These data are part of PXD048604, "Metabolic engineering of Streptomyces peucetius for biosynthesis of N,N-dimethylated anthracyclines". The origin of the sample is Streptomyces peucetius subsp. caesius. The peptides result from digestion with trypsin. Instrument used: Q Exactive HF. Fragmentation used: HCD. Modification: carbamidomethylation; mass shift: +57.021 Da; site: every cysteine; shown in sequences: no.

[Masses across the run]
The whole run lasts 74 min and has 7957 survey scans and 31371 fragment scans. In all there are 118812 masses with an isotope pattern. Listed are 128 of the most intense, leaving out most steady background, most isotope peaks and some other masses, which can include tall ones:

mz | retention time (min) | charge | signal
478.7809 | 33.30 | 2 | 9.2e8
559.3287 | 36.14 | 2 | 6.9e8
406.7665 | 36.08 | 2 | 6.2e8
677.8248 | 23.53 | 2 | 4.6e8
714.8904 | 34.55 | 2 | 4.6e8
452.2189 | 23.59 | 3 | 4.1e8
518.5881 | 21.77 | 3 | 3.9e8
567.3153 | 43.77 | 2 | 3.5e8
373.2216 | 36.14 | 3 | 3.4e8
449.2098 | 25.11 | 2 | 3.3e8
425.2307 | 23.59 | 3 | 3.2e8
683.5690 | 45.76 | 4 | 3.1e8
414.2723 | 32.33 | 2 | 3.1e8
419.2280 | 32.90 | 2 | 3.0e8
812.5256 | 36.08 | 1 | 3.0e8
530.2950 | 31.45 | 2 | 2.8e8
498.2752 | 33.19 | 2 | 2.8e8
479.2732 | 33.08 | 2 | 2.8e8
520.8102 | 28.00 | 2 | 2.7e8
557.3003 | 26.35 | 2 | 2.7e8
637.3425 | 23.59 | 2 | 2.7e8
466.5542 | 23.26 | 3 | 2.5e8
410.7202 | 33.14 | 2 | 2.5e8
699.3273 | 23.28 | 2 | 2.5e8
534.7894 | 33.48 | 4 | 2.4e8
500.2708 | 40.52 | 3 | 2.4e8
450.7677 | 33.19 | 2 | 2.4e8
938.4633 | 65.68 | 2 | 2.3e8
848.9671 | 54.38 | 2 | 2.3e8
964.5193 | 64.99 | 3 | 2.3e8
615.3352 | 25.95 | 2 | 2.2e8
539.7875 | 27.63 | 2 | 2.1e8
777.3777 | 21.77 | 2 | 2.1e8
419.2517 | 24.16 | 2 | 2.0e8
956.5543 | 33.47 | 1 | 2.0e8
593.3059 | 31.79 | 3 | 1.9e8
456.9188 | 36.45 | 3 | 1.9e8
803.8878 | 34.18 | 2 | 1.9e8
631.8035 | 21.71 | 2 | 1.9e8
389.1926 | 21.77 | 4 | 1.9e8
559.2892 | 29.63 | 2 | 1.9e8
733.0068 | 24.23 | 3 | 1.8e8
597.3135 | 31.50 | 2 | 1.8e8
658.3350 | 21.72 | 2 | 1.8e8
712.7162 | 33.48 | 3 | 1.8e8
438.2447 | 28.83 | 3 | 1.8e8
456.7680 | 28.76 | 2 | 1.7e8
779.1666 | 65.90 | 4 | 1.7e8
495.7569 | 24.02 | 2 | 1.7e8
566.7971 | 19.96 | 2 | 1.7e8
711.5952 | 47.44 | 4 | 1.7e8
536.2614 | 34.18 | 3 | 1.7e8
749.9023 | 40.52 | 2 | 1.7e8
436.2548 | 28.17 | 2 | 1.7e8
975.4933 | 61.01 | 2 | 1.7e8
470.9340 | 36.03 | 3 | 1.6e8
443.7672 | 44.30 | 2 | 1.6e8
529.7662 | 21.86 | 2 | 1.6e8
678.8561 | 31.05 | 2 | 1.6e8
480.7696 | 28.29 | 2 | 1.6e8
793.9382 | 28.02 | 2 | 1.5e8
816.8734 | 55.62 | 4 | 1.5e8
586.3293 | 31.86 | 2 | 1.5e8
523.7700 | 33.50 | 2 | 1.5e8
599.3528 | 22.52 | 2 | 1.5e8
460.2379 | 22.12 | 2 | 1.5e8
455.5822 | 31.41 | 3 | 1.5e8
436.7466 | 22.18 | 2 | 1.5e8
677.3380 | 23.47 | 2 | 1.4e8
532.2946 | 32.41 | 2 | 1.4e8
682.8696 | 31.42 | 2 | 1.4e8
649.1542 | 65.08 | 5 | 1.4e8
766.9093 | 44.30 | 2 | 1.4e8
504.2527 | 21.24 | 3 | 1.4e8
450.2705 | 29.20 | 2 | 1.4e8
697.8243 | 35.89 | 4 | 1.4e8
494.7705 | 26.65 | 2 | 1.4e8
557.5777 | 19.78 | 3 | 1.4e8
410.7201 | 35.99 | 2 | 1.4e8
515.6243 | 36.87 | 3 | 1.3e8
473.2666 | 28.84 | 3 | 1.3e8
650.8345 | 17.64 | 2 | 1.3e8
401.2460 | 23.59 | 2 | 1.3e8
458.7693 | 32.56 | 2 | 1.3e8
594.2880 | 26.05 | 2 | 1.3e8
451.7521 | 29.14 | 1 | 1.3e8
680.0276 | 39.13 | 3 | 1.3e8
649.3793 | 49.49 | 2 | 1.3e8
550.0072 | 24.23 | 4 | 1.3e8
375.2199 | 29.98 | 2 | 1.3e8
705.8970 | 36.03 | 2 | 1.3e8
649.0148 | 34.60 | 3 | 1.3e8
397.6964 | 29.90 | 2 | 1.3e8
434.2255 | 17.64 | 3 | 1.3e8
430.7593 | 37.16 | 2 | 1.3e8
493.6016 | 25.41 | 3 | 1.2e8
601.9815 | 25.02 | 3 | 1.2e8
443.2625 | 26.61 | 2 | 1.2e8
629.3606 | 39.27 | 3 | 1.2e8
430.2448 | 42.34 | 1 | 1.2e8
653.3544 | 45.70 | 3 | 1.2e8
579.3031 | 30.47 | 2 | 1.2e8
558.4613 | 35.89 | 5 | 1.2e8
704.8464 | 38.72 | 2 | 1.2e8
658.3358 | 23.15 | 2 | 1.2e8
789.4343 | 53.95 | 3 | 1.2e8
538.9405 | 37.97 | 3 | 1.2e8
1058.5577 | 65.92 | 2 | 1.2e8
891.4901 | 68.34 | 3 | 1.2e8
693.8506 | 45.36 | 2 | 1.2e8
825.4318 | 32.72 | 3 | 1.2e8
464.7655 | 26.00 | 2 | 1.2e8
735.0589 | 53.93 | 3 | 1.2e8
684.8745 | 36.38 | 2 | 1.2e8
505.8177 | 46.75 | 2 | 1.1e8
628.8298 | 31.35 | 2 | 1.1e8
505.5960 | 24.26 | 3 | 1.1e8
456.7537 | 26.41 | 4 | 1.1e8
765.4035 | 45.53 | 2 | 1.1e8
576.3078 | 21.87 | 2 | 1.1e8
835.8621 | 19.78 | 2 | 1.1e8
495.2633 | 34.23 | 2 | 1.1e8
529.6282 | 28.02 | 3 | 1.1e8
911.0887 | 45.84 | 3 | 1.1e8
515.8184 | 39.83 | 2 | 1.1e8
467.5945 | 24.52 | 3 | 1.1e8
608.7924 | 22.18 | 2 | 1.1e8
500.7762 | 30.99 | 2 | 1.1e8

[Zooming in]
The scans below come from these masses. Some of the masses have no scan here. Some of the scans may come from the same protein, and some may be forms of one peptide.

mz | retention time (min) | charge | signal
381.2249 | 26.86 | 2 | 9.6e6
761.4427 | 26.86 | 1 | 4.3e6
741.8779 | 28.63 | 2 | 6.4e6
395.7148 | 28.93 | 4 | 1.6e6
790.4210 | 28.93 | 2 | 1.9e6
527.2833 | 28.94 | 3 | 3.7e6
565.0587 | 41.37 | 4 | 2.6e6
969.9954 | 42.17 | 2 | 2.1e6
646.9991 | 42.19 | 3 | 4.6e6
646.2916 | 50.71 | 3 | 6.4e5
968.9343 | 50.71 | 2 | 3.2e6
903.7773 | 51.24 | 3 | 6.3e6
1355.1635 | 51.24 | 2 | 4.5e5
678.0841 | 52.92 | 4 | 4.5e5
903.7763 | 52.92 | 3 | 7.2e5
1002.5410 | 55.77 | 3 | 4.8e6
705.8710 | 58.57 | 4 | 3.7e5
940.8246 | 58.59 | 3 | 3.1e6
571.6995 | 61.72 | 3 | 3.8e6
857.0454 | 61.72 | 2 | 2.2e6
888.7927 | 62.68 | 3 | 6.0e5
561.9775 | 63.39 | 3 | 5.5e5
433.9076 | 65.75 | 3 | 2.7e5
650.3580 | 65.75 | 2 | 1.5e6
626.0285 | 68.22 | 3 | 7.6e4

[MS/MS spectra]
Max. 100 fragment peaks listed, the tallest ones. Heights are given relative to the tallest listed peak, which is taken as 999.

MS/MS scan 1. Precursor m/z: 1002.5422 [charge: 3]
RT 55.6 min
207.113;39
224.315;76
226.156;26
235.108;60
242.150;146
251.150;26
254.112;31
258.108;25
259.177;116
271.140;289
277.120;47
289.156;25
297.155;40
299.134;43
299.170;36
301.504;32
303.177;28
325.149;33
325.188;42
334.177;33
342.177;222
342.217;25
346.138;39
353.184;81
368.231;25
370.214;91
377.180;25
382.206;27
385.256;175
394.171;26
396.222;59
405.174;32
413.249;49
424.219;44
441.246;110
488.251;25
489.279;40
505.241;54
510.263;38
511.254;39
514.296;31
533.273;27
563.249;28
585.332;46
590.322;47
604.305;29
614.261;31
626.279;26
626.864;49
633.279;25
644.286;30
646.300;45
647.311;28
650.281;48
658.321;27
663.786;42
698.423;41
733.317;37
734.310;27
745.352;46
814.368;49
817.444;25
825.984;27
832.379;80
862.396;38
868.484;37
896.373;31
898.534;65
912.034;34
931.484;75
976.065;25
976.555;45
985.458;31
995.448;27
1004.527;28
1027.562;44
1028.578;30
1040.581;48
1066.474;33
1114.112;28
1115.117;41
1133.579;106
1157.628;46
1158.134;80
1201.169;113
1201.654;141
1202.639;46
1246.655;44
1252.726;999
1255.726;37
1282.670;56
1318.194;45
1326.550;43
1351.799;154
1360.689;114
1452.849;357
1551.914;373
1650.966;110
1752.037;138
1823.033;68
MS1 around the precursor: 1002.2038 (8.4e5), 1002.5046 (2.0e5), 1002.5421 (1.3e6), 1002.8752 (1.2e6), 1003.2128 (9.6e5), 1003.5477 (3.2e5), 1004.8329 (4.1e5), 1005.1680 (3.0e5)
Ions assigned: internal-AY-CO = 207.113, internal-PK = 226.156, internal-AY = 235.108, b3 = 242.150, internal-EQ = 258.108, internal-AAQ = 271.140, internal-FE = 277.120, internal-AAQA = 342.177, b4-NH3 = 353.184, y3-NH3 = 368.231, b4 = 370.214, y3 = 385.256, internal-FEQ = 405.174, a5 = 413.249, b5-NH3 = 424.219, b5 = 441.246, y4 = 514.296, y5 = 585.332, b6 = 604.305, y11 2+ = 626.864, y6 = 698.423, y15 2+ = 825.984, y8 = 898.534, y17 2+ = 912.034, y18 2+ = 976.065, y9 = 1027.562, y19 2+ = 1040.581, y20 2+ = 1114.112, y21 2+ = 1157.628, y21 2+ M+1 = 1158.134, y22 2+ = 1201.169, b23-H2O 2+ = 1201.654, y11 = 1252.726, y23 2+ = 1282.670, y24 2+ = 1318.194, y12 = 1351.799, y13 = 1452.849, y14 = 1551.914, y15 = 1650.966, y16 = 1752.037, y17 = 1823.033
Proposed peptides: {"VAAQAYSSFEQATVVTVPKETVLAEPIR with an M+1 precursor": "almost certain"}

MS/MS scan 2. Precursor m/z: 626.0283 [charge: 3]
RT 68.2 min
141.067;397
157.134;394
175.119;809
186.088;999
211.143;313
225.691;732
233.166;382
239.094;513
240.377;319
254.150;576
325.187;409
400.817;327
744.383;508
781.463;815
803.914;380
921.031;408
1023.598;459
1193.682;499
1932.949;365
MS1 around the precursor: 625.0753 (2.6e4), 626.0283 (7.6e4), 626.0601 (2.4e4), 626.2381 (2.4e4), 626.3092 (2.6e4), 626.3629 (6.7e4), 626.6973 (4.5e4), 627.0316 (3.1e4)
Ions assigned: y1 = 175.119, b2 = 186.088, y7 = 781.463, y9 = 1023.598
Proposed peptides: {"ANLAEALGLLETALALHR": "highly likely"}

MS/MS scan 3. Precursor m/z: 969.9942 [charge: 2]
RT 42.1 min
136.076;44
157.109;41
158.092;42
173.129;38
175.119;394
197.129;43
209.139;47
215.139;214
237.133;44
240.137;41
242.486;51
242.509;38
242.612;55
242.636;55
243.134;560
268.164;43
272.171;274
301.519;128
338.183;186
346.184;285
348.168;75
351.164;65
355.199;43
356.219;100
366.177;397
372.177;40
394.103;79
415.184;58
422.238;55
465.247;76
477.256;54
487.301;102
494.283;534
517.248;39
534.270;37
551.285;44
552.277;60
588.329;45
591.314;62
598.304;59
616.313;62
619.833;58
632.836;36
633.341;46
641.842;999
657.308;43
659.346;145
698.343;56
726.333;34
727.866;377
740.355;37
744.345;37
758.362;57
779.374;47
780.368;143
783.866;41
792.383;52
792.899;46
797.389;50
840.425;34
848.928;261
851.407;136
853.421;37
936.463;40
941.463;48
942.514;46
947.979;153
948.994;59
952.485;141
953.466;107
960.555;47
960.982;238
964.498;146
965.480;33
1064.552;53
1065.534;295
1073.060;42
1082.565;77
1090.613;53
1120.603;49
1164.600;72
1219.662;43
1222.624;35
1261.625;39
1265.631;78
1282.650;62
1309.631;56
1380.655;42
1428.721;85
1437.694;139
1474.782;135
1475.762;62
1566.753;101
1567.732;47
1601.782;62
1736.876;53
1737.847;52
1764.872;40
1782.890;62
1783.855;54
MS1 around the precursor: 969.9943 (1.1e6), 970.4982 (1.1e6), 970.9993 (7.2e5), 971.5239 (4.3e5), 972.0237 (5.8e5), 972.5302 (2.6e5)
Ions assigned: imm. Y = 136.076, y1-H2O = 157.109, y1-NH3 = 158.092, y1 = 175.119, a2 = 215.139, b2 = 243.134, y2 = 338.183, b3 = 356.219, internal-EIE = 372.177, internal-IEGD = 415.184, y3-NH3 = 477.256, y3 = 494.283, y10 2+ = 591.314, y11-H2O 2+ = 632.836, y11-H2O 2+ M+1 = 633.341, y11 2+ = 641.842, b6 = 657.308, y13 2+ = 727.866, b7-H2O = 740.355, b7 = 758.362, y6-H2O = 779.374, y6-NH3 = 780.368, y14-NH3 2+ = 783.866, y14 2+ = 792.383, b15-NH3 2+ = 792.899, y6 = 797.389, y15-NH3 2+ = 840.425, y15 2+ = 848.928, y7-NH3 = 851.407, precursor-H2O 2+ = 960.982, y8-NH3 = 964.498, y9-H2O = 1064.552, y9-NH3 = 1065.534, y9 = 1082.565, y10-NH3 = 1164.600, y13-NH3 = 1437.694, y14-NH3 = 1566.753, a16 = 1736.876, b16 = 1764.872
Proposed peptides: {"IEIEGDTVTLASTDRYR": "almost certain"}

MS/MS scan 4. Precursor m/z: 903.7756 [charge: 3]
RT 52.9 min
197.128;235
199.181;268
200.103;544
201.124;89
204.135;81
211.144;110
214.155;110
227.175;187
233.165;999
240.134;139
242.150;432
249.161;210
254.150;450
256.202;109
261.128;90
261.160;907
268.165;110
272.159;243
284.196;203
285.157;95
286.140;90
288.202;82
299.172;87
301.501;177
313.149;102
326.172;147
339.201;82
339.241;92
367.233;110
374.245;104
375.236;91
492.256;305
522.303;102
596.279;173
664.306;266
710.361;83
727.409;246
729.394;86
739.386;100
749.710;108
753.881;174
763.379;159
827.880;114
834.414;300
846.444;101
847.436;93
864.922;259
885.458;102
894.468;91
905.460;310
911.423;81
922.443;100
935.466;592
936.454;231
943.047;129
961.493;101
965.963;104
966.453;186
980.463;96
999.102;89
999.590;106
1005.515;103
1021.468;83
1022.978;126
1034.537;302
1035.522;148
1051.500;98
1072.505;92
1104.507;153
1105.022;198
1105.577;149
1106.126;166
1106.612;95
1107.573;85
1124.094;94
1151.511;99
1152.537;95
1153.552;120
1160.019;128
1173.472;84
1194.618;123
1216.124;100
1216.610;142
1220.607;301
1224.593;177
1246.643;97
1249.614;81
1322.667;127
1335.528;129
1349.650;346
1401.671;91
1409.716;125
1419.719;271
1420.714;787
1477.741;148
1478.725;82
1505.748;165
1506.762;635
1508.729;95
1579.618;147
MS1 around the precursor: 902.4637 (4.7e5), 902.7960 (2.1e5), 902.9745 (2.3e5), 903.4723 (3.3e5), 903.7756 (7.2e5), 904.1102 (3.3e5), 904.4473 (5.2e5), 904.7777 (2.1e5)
Ions assigned: a2 = 233.165, internal-VTA-H2O = 254.150, b2 = 261.160, internal-VTA = 272.159, y2 = 288.202, b3 = 374.245, y3 = 375.236, y5 = 664.306, y12 2+ = 739.386, y6 = 763.379, y7 = 834.414, y15 2+ = 864.922, y16 2+ = 922.443, y8 = 935.466, y17 2+ = 965.963, b9-NH3 = 1021.468, y18 2+ = 1022.978, y9 = 1034.537, y19 2+ = 1104.507, y20-NH3 2+ = 1160.019, y10 = 1220.607, y11 = 1349.650, y12 = 1477.741
Proposed peptides: {"LFIQYNSDGGHKEWVTAVCESIR": "almost certain"}

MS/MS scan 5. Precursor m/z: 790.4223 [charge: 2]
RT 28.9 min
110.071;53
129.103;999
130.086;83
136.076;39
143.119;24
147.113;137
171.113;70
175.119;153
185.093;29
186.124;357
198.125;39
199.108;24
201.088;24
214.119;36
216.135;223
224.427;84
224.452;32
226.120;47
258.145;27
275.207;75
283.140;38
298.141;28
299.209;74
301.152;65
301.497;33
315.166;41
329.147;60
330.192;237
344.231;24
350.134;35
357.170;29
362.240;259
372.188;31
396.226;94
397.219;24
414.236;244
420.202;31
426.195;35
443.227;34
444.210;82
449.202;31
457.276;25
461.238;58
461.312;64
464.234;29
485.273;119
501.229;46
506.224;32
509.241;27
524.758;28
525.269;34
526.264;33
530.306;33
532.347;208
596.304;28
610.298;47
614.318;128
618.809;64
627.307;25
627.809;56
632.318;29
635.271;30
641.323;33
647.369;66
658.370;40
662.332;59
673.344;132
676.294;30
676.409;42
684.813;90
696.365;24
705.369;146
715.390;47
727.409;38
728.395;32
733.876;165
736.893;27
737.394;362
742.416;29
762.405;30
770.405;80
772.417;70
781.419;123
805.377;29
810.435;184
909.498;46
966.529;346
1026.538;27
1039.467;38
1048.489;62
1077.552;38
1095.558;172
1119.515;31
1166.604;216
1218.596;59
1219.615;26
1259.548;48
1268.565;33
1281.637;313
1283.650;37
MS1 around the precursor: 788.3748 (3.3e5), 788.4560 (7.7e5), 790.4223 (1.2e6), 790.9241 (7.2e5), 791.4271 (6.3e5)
Ions assigned: y1-H2O = 129.103, y1-NH3 = 130.086, imm. Y = 136.076, a2 = 143.119, y1 = 147.113, b2 = 171.113, internal-GK = 186.124, internal-SK-H2O = 198.125, internal-AE = 201.088, internal-SK = 216.135, internal-AVS = 258.145, y2 = 275.207, b3 = 299.209, internal-GKD = 301.152, internal-KDA = 315.166, y3-H2O = 344.231, internal-YDA = 350.134, y3 = 362.240, internal-GKDA = 372.188, b4-H2O = 396.226, b4 = 414.236, internal-KDAE = 444.210, internal-EGVY = 449.202, a5 = 457.276, y4 = 461.312, b5 = 485.273, b10 2+ = 524.758, y5 = 532.347, b6-H2O = 596.304, b6 = 614.318, y12-H2O 2+ = 632.318, y12 2+ = 641.323, y6 = 647.369, y13-H2O 2+ = 696.365, y13 2+ = 705.369, y14 2+ = 733.876, b8 = 770.405, precursor-H2O 2+ = 781.419, y7 = 810.435, y8 = 909.498, y9 = 966.529, b10 = 1048.489, y10-H2O = 1077.552, y10 = 1095.558, b11 = 1119.515, y11 = 1166.604, b12 = 1218.596, y12 = 1281.637
Proposed peptides: {"LGKDAEGVYDAVSKK": "almost certain"}

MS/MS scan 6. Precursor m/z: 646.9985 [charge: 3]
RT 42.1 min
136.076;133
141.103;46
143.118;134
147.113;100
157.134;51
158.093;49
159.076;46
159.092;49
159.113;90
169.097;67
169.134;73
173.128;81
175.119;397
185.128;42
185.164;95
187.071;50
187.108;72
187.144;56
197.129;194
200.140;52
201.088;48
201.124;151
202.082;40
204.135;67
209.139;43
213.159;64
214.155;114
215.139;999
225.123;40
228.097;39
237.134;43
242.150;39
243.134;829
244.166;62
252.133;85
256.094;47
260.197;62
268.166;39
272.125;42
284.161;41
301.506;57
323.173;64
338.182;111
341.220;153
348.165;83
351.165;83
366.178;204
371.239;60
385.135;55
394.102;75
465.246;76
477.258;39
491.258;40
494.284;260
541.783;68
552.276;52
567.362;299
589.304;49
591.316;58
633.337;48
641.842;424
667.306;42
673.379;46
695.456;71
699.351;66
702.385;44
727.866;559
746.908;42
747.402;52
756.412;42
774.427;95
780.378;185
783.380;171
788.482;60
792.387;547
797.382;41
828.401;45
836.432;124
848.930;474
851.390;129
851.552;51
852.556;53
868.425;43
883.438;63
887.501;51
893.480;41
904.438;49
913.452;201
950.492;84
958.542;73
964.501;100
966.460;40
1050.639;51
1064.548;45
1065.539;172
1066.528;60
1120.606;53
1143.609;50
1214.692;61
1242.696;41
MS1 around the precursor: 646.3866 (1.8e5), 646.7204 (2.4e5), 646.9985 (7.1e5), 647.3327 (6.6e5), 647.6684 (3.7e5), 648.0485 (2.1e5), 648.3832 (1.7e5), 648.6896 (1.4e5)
The same neutral mass as scan 3, in a different charge state and at about the same time. Shared peaks include scan 3's y2, y3, y6, y10 2+, y11 2+, y13 2+, y14 2+ and y15 2+.
Ions assigned: imm. Y = 136.076, internal-LA-CO = 157.134, y1-NH3 = 158.093, internal-AS = 159.076, internal-TV-CO = 173.128, y1 = 175.119, internal-LA = 185.128, internal-EG = 187.071, internal-TV = 201.124, a2 = 215.139, b2-H2O = 225.123, b2 = 243.134, y2 = 338.182, y3-NH3 = 477.258, y8 2+ = 491.258, y3 = 494.284, y9 2+ = 541.783, y10 2+ = 591.316, y11 2+ = 641.842, y12 2+ = 699.351, y13 2+ = 727.866, y14-H2O 2+ = 783.380, y14 2+ = 792.387, y6 = 797.382, y15 2+ = 848.930, y7-NH3 = 851.390, y7 = 868.425, y16-H2O 2+ = 904.438, y16 2+ = 913.452, y9-H2O = 1064.548, y9-NH3 = 1065.539
Proposed peptides: {"IEIEGDTVTLASTDRYR": "almost certain"}

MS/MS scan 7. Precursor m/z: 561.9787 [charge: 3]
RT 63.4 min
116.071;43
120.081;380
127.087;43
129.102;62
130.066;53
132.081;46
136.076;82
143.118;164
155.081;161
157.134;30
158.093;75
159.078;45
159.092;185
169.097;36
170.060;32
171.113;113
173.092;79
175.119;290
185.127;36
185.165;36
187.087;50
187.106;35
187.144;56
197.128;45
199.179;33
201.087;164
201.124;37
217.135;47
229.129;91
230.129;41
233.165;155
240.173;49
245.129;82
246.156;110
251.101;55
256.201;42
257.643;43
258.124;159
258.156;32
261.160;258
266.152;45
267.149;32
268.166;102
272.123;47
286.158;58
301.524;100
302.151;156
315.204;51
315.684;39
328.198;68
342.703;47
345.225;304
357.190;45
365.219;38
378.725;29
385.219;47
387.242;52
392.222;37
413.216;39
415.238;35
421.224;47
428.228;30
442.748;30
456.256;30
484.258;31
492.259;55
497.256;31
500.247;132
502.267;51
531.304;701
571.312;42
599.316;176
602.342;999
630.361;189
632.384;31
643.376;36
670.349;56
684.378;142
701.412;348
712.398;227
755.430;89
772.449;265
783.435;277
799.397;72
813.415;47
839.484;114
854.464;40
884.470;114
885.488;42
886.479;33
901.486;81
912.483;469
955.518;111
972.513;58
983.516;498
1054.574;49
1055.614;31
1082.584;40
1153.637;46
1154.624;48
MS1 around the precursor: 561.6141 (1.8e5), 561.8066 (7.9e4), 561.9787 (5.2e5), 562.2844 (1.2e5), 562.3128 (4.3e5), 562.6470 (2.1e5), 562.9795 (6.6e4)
Ions assigned: internal-AV-CO = 143.118, internal-LA-CO = 157.134, y1-NH3 = 158.093, imm. W = 159.092, internal-AV = 171.113, internal-AE-CO = 173.092, y1 = 175.119, internal-LA = 185.127, internal-AE = 201.087, a2 = 201.124, y2-NH3 = 229.129, internal-AW-CO = 230.129, y2 = 246.156, y4-NH3 2+ = 257.643, internal-AW = 258.124, y4 2+ = 266.152, internal-AEA = 272.123, internal-WV = 286.158, y3-NH3 = 328.198, y3 = 345.225, internal-VAW = 357.190, b3 = 385.219, b7 2+ = 392.222, internal-AVAW = 428.228, b9 2+ = 492.259, b4 = 500.247, y4 = 531.304, b5 = 599.316, y5 = 602.342, b12 2+ = 670.349, y6-NH3 = 684.378, y6 = 701.412, b6 = 712.398, y7-NH3 = 755.430, y7 = 772.449, b7 = 783.435, y8-NH3 = 884.470, y8 = 901.486, b8 = 912.483, a9 = 955.518, b9 = 983.516, b10 = 1082.584
Proposed peptides: {"VERDVLAEAVAWVAR": "almost certain"}

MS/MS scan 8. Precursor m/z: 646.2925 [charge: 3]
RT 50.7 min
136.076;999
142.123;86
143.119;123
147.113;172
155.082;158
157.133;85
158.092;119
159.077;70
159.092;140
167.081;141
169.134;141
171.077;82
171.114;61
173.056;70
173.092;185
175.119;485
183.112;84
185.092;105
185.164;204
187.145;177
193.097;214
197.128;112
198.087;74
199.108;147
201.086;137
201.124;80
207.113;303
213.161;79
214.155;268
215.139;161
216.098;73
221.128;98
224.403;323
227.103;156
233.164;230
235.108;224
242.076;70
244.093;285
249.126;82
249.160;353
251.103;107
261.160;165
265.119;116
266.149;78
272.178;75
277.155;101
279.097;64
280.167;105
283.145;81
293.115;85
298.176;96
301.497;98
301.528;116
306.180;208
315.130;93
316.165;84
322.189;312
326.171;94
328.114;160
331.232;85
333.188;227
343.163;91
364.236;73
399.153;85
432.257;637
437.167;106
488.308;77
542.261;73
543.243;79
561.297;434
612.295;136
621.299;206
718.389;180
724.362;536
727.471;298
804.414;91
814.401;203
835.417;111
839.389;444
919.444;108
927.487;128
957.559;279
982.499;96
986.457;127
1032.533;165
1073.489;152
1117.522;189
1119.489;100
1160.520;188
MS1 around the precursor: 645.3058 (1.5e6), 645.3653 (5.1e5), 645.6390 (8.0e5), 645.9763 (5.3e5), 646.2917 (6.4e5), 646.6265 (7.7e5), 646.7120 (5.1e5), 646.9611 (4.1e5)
Ions assigned: imm. Y = 136.076, y1-NH3 = 158.092, a2 = 173.092, y1 = 175.119, b2 = 201.086, internal-DGA = 244.093, y3-NH3 = 316.165, y3 = 333.188, internal-DGAV = 343.163, y4 = 432.257, internal-SSFD = 437.167, b6 = 543.243, y5 = 561.297, y6 = 724.362, y7 = 839.389, y8 = 986.457, y9 = 1073.489, y10 = 1160.520
Proposed peptides: {"AEDGAVSFSSFDYEVSAR": "almost certain"}

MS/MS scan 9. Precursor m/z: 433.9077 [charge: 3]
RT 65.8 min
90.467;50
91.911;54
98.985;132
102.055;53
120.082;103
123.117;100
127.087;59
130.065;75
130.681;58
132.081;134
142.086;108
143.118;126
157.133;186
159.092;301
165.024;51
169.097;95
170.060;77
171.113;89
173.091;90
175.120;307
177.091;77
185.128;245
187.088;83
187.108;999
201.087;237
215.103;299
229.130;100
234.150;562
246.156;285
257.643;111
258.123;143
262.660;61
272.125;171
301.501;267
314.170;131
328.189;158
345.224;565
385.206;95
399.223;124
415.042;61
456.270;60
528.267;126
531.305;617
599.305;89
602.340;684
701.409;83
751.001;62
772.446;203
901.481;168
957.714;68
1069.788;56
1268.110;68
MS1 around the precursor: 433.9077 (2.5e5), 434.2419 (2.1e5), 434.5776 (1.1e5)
Against scan 7, this peptide measures about 384.21 Da lighter. Recurring here: scan 7's y1, y2, y3, y4, y5, y6, y7 and y8. Moved by the same mass: that scan's b5 to 215.103 (b2 here), b6 to 328.189 (b3 here), b7 to 399.223 (b4 here), b8 to 528.267 (b5 here), b9 to 599.305 (b6 here).
Ions assigned: imm. E = 102.055, internal-AV-CO = 143.118, internal-LA-CO = 157.133, imm. W = 159.092, internal-AV = 171.113, internal-AE-CO = 173.091, y1 = 175.120, internal-LA = 185.128, a2 = 187.108, internal-AE = 201.087, b2 = 215.103, y2-NH3 = 229.130, y2 = 246.156, y4-NH3 2+ = 257.643, internal-AW = 258.123, internal-AEA = 272.125, internal-LAE = 314.170, b3 = 328.189, y3 = 345.224, internal-LAEA = 385.206, b4 = 399.223, b5 = 528.267, y4 = 531.305, b6 = 599.305, y5 = 602.340, y6 = 701.409, y7 = 772.446, y8 = 901.481
Proposed peptides: {"DVLAEAVAWVAR": "almost certain"}

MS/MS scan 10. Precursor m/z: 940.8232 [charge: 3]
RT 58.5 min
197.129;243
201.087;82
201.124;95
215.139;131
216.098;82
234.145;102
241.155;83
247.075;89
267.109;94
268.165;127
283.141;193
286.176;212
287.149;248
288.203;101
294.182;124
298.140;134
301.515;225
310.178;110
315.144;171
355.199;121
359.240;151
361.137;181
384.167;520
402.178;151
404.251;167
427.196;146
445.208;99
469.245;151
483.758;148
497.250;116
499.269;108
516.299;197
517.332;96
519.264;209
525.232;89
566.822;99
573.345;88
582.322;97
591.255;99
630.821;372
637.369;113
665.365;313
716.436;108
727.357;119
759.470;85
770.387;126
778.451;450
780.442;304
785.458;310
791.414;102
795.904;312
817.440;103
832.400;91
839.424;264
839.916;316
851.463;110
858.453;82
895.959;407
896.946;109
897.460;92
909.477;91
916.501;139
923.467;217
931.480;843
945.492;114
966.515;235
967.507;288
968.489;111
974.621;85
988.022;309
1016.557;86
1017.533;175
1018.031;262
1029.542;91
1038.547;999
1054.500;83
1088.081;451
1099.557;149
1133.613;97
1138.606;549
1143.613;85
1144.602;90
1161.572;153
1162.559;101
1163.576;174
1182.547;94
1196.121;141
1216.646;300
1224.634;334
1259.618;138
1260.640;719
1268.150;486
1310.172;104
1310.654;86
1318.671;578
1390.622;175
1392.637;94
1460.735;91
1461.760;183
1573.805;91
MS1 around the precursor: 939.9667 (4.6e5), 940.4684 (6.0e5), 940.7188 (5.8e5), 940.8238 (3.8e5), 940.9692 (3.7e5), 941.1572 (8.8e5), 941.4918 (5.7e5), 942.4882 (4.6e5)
Ions assigned: internal-SGA = 216.098, b3-H2O = 268.165, b3 = 286.176, b4-H2O = 355.199, internal-TSGD = 361.137, y5-NH3 = 499.269, y5 = 516.299, y11 2+ = 566.822, b8-H2O = 727.357, y17 2+ = 795.904, y8-NH3 = 832.400, y18 2+ = 839.424, y19 2+ = 895.959, y20 2+ = 931.480, y9-NH3 = 945.492, y21 2+ = 988.022, y22-H2O 2+ = 1029.542, y22 2+ = 1038.547, y23 2+ = 1088.081, y24 2+ = 1138.606, b12 = 1143.613, y25 2+ = 1196.121, y26 2+ = 1224.634, y27-NH3 2+ = 1259.618, y27 2+ = 1268.150, y28-NH3 2+ = 1310.172, y13 = 1318.671
Proposed peptides: {"ALTSGDTVTLALSGSGAGEGLIGFEGAGRR": "highly likely"}

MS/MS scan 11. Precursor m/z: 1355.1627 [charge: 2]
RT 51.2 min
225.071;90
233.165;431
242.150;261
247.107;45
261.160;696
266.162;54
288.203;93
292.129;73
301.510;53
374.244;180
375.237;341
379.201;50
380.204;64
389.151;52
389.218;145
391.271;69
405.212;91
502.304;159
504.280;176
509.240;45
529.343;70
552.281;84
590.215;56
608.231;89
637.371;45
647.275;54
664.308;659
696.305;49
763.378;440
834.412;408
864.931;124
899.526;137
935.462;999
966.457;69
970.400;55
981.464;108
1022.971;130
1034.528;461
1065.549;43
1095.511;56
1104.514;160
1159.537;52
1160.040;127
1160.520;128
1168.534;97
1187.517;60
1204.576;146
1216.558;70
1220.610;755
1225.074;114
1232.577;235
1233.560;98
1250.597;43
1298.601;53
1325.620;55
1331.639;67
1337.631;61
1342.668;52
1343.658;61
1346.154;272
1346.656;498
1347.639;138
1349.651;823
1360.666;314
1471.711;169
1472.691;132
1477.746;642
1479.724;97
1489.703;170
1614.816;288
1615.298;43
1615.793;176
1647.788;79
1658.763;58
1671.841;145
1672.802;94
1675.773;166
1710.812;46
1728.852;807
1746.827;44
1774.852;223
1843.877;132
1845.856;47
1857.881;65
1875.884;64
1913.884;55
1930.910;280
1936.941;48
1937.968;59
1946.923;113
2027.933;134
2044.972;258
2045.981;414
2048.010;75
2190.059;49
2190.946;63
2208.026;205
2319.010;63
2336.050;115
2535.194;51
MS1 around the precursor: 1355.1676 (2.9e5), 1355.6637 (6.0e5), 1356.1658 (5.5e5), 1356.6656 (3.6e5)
Same neutral mass as scan 4, at another charge, but 2 min earlier. The peaks in common include that scan's y8, y9, y10, y11, y12, y15 2+, y18 2+ and y19 2+.
Ions assigned: a2 = 233.165, internal-IQ = 242.150, b2 = 261.160, internal-HK = 266.162, y2 = 288.203, internal-QY = 292.129, b3 = 374.244, y3 = 375.237, internal-GGHK = 380.204, internal-VCE = 389.151, internal-FIQ = 389.218, internal-IQY = 405.212, b4 = 502.304, y4 = 504.280, internal-FIQY = 552.281, y5-NH3 = 647.275, y5 = 664.308, y6 = 763.378, y7 = 834.412, y15 2+ = 864.931, y8 = 935.462, b8 = 981.464, y18 2+ = 1022.971, y9 = 1034.528, b10 = 1095.511, y19 2+ = 1104.514, b20-NH3 2+ = 1159.537, y20-NH3 2+ = 1160.040, y20 2+ = 1168.534, a11 = 1204.576, y21-NH3 2+ = 1216.558, y10 = 1220.610, y21 2+ = 1225.074, b11 = 1232.577, y22 2+ = 1298.601, y11-H2O = 1331.639, b12-H2O = 1342.668, b12-NH3 = 1343.658, precursor-H2O 2+ = 1346.154, precursor-NH3 2+ = 1346.656, y11 = 1349.651, b12 = 1360.666, b13-H2O = 1471.711, b13-NH3 = 1472.691, y12 = 1477.746, b13 = 1489.703, y13 = 1614.816, a14 = 1647.788, b14-NH3 = 1658.763, y14 = 1671.841, b14 = 1675.773, y15-H2O = 1710.812, y15 = 1728.852, b15 = 1774.852, y16 = 1843.877, b16-H2O = 1857.881, b16 = 1875.884, y17-NH3 = 1913.884, y17 = 1930.910, b17 = 1946.923, y18-NH3 = 2027.933, y18 = 2044.972, b18 = 2045.981, y19 = 2208.026, y20-NH3 = 2319.010, y20 = 2336.050, b22 = 2535.194
Proposed peptides: {"LFIQYNSDGGHKEWVTAVCESIR": "almost certain"}

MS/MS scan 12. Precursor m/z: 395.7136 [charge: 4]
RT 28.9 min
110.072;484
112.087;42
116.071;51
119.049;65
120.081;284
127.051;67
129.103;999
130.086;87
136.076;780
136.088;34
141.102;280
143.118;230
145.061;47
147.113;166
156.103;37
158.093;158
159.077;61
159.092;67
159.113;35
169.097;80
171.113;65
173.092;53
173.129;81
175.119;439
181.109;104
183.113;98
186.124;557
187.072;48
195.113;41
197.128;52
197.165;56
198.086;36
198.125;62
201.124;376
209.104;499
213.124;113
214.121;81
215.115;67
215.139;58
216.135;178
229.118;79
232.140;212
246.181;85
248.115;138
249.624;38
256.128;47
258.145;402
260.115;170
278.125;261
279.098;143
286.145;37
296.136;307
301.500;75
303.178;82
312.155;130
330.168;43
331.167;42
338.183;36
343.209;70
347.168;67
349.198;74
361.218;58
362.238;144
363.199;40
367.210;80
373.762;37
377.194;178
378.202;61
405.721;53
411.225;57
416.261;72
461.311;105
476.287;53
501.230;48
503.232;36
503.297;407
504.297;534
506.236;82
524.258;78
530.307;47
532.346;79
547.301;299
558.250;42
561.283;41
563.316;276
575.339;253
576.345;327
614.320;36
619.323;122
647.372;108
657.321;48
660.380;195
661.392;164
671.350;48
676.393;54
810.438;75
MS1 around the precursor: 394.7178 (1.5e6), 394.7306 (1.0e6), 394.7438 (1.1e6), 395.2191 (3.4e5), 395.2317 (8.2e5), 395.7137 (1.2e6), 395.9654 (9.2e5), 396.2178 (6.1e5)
Same neutral mass as scan 5, in a different charge state and at about the same time. Shared peaks include that scan's b2, b6, y1, y3, y4, y5, y6 and y7.
Ions assigned: y1-H2O = 129.103, y1-NH3 = 130.086, imm. Y = 136.076, b3-H2O 2+ = 141.102, a2 = 143.118, y1 = 147.113, b2 = 171.113, y3 = 362.238, b8-NH3 2+ = 377.194, y7 2+ = 405.721, y4 = 461.311, y5 = 532.346, b6 = 614.320, y6 = 647.372, y7 = 810.438
Proposed peptides: {"LGKDAEGVYDAVSKK": "almost certain"}

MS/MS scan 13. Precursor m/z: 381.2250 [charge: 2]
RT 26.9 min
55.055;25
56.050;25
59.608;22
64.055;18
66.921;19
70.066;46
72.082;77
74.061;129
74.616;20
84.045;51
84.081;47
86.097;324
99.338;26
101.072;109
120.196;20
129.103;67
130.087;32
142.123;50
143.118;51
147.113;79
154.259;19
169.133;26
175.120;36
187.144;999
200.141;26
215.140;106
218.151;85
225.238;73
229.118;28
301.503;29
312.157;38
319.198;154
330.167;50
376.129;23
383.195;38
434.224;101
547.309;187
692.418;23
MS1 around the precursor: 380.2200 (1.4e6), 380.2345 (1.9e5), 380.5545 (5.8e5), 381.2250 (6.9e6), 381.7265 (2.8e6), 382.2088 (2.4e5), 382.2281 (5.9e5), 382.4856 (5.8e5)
Ions assigned: a1 = 74.061, imm. K-NH3 = 84.081, imm. L/I = 86.097, y1-H2O = 129.103, y1-NH3 = 130.087, y1 = 147.113, a2 = 187.144, y2-H2O = 200.141, b2 = 215.140, y2 = 218.151, internal-LD = 229.118, internal-LDT-H2O = 312.157, y3 = 319.198, internal-LDT = 330.167, y4 = 434.224, y5 = 547.309
Proposed peptides: {"TLLDTAK": "almost certain"}

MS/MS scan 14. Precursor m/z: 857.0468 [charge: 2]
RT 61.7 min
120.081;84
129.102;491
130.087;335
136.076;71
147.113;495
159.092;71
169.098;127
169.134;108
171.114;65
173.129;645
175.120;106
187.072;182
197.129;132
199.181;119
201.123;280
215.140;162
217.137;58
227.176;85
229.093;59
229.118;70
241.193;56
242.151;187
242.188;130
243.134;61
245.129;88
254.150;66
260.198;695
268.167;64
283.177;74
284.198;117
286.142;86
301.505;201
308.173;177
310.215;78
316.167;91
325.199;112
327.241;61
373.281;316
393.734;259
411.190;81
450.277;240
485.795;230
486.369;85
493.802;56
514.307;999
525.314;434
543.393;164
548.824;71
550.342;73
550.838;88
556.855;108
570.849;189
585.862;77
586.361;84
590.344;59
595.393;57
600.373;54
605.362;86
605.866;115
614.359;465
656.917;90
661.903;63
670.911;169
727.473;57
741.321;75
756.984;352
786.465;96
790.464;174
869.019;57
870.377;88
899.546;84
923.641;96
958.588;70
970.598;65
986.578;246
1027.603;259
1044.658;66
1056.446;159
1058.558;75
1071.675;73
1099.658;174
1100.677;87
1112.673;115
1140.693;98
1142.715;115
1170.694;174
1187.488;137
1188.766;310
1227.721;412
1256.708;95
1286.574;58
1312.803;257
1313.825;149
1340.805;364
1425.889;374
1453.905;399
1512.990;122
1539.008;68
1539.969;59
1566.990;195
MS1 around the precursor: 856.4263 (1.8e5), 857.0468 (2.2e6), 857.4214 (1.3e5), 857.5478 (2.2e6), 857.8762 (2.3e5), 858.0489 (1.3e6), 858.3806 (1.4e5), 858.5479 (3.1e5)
Ions assigned: y1-H2O = 129.102, y1-NH3 = 130.087, y1 = 147.113, internal-PA = 169.098, internal-PV-CO = 169.134, internal-GL = 171.114, a2 = 173.129, internal-PV = 197.129, internal-LL-CO = 199.181, b2 = 201.123, internal-LL = 227.176, internal-LAG = 242.151, y2-H2O = 242.188, y2 = 260.198, internal-APV = 268.167, internal-VLA = 284.198, internal-PVL = 310.215, internal-PAR = 325.199, y3 = 373.281, y4 = 486.369, b10 2+ = 493.802, b5 = 525.314, y5 = 543.393, b11 2+ = 550.342, b12 2+ = 585.862, b12 2+ M+1 = 586.361, internal-PARPPA = 590.344, b13-H2O 2+ = 605.362, b13-H2O 2+ M+1 = 605.866, b13 2+ = 614.359, b14-H2O 2+ = 661.903, b14 2+ = 670.911, y15 2+ = 756.984, b8 = 790.464, y9 = 923.641, a10 = 958.588, b10 = 986.578, a11 = 1071.675, b11 = 1099.658, b12 = 1170.694, y12 = 1188.766, b13 = 1227.721, b14 = 1340.805, a15 = 1425.889, b15 = 1453.905, y15 = 1512.990, b16 = 1566.990
Proposed peptides: {"SLPARPPAPVLAGLLLK": "almost certain"}

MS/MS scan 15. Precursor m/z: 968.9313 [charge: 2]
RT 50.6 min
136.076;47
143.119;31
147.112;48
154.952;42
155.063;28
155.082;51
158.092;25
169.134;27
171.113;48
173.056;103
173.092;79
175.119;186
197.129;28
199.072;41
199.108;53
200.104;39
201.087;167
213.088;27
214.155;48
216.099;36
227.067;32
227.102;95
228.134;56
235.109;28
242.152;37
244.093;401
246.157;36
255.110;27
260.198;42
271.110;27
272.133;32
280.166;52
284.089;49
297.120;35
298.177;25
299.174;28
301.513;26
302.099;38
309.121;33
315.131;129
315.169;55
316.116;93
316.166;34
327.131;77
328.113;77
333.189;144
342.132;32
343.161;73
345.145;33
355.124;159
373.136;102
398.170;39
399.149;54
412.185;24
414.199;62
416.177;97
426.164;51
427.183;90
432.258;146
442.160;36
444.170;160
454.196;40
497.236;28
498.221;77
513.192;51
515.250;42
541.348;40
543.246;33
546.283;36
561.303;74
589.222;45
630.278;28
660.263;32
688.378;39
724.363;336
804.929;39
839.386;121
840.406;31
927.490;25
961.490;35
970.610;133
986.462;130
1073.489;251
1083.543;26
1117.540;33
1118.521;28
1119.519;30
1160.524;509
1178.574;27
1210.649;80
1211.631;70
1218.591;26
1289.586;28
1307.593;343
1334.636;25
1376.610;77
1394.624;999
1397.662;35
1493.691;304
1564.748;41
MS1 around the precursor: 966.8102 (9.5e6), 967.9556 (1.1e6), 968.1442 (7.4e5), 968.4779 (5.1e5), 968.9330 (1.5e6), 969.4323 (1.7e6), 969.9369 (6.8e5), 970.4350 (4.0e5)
The same neutral mass as scan 8, at another charge and at about the same time. Shared peaks include that scan's y3, y4, y5, y6, y7, y8, y9 and y10.
Ions assigned: imm. Y = 136.076, internal-AV-CO = 143.119, y1-NH3 = 158.092, internal-AV = 171.113, internal-DG = 173.056, a2 = 173.092, y1 = 175.119, b2 = 201.087, internal-GAV = 228.134, internal-SF = 235.109, internal-DGA = 244.093, y2 = 246.157, internal-EDG-H2O = 284.089, internal-EDG = 302.099, internal-GAVS = 315.169, b3 = 316.116, y3-NH3 = 316.166, y3 = 333.189, internal-DGAV = 343.161, b4-H2O = 355.124, b4 = 373.136, a5 = 416.177, b5-H2O = 426.164, y4 = 432.258, b5 = 444.170, a6 = 515.250, b6 = 543.246, y5 = 561.303, b7 = 630.278, y6 = 724.363, y7 = 839.386, y8 = 986.462, y9 = 1073.489, y10 = 1160.524, y11-H2O = 1289.586, y11 = 1307.593, y12-H2O = 1376.610, y12 = 1394.624, y13 = 1493.691, y14 = 1564.748
Proposed peptides: {"AEDGAVSFSSFDYEVSAR": "almost certain"}

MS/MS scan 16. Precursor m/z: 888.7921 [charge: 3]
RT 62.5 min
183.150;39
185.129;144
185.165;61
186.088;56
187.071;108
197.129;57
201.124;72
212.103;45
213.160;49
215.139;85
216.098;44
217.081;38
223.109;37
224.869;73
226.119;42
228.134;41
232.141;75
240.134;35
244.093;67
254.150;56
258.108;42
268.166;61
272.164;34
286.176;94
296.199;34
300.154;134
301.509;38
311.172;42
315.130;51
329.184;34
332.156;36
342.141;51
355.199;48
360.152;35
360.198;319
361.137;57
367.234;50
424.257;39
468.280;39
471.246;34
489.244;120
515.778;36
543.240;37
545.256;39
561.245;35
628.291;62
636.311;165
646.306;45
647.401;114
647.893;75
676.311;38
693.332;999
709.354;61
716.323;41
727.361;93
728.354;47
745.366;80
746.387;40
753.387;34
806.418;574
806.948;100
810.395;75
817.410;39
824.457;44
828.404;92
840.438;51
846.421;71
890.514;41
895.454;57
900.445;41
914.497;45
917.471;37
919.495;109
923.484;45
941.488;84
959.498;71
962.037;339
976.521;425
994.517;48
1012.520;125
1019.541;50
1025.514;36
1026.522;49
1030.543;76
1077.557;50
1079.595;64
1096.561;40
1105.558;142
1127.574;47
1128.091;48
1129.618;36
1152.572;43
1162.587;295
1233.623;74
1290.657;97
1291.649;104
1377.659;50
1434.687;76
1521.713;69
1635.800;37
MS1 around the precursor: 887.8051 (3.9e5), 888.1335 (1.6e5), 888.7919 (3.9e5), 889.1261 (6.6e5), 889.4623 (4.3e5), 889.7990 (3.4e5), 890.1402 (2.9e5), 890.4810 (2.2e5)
Against scan 10, the neutral mass is about 156.09 Da lighter. Shared peaks include scan 10's b3. Moved by the same mass: scan 10's y5 to 360.198 (y4 here), y13 to 1162.587 (y12 here).
Ions assigned: b2 = 185.129, internal-GAG = 186.088, internal-GE = 187.071, internal-LT-H2O = 197.129, internal-TV = 201.124, internal-LT = 215.139, internal-SGA = 216.098, internal-DT = 217.081, y2 = 232.141, internal-GEG = 244.093, internal-AGE = 258.108, b3-H2O = 268.166, b3 = 286.176, internal-EGL = 300.154, internal-GAGE = 315.130, internal-ALSG = 329.184, b4-H2O = 355.199, y4 = 360.198, internal-TSGD = 361.137, y5 = 489.244, b6 = 545.256, b7-H2O = 628.291, y6 = 636.311, b7 = 646.306, y7-NH3 = 676.311, y7 = 693.332, b8-H2O = 727.361, b8 = 745.366, y8 = 806.418, b9-H2O = 828.404, b9 = 846.421, y9 = 919.495, b10-H2O = 941.488, b10 = 959.498, y10 = 976.521, b11-H2O = 1012.520, b11 = 1030.543, y11 = 1105.558, y12 = 1162.587, y13 = 1233.623, y14 = 1290.657, y14 M+1 = 1291.649, y15 = 1377.659, y16 = 1434.687, y17 = 1521.713
Proposed peptides: {"ALTSGDTVTLALSGSGAGEGLIGFEGAGR": "almost certain"}

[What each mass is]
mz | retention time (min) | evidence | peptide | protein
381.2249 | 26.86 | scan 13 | TLLDTAK | dnaN
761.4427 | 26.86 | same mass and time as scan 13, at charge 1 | TLLDTAK | dnaN
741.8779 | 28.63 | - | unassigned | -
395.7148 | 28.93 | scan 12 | LGKDAEGVYDAVSKK | -
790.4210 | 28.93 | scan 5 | LGKDAEGVYDAVSKK | -
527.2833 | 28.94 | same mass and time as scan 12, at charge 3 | LGKDAEGVYDAVSKK | -
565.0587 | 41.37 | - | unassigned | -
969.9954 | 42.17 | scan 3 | IEIEGDTVTLASTDRYR | dnaN
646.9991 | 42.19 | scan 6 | IEIEGDTVTLASTDRYR | dnaN
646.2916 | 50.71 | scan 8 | AEDGAVSFSSFDYEVSAR | dnaN
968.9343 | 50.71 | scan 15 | AEDGAVSFSSFDYEVSAR | dnaN
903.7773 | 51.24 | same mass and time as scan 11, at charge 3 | LFIQYNSDGGHKEWVTAVCESIR | -
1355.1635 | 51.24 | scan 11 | LFIQYNSDGGHKEWVTAVCESIR | -
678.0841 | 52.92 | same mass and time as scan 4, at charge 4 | LFIQYNSDGGHKEWVTAVCESIR | -
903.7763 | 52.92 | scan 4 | LFIQYNSDGGHKEWVTAVCESIR | -
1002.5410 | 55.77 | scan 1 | VAAQAYSSFEQATVVTVPKETVLAEPIR with an M+1 precursor | -
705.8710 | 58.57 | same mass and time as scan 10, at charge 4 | ALTSGDTVTLALSGSGAGEGLIGFEGAGRR | dnaN
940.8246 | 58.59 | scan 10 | ALTSGDTVTLALSGSGAGEGLIGFEGAGRR | dnaN
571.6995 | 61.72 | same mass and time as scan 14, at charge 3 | SLPARPPAPVLAGLLLK | dnaN
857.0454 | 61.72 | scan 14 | SLPARPPAPVLAGLLLK | dnaN
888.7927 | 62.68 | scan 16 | ALTSGDTVTLALSGSGAGEGLIGFEGAGR | dnaN
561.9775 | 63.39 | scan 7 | VERDVLAEAVAWVAR | dnaN
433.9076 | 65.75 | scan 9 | DVLAEAVAWVAR | dnaN
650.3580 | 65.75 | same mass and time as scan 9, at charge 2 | DVLAEAVAWVAR | dnaN
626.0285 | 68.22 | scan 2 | ANLAEALGLLETALALHR | -

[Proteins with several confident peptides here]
- Scans 3, 6, 7, 8, 9, 10, 13, 14, 15 and 16: 8 peptides of Beta sliding clamp (dnaN, A0ABY6IBE1). These scans cover residues 5-54, 157-173 and 198-234 of its 376 residues.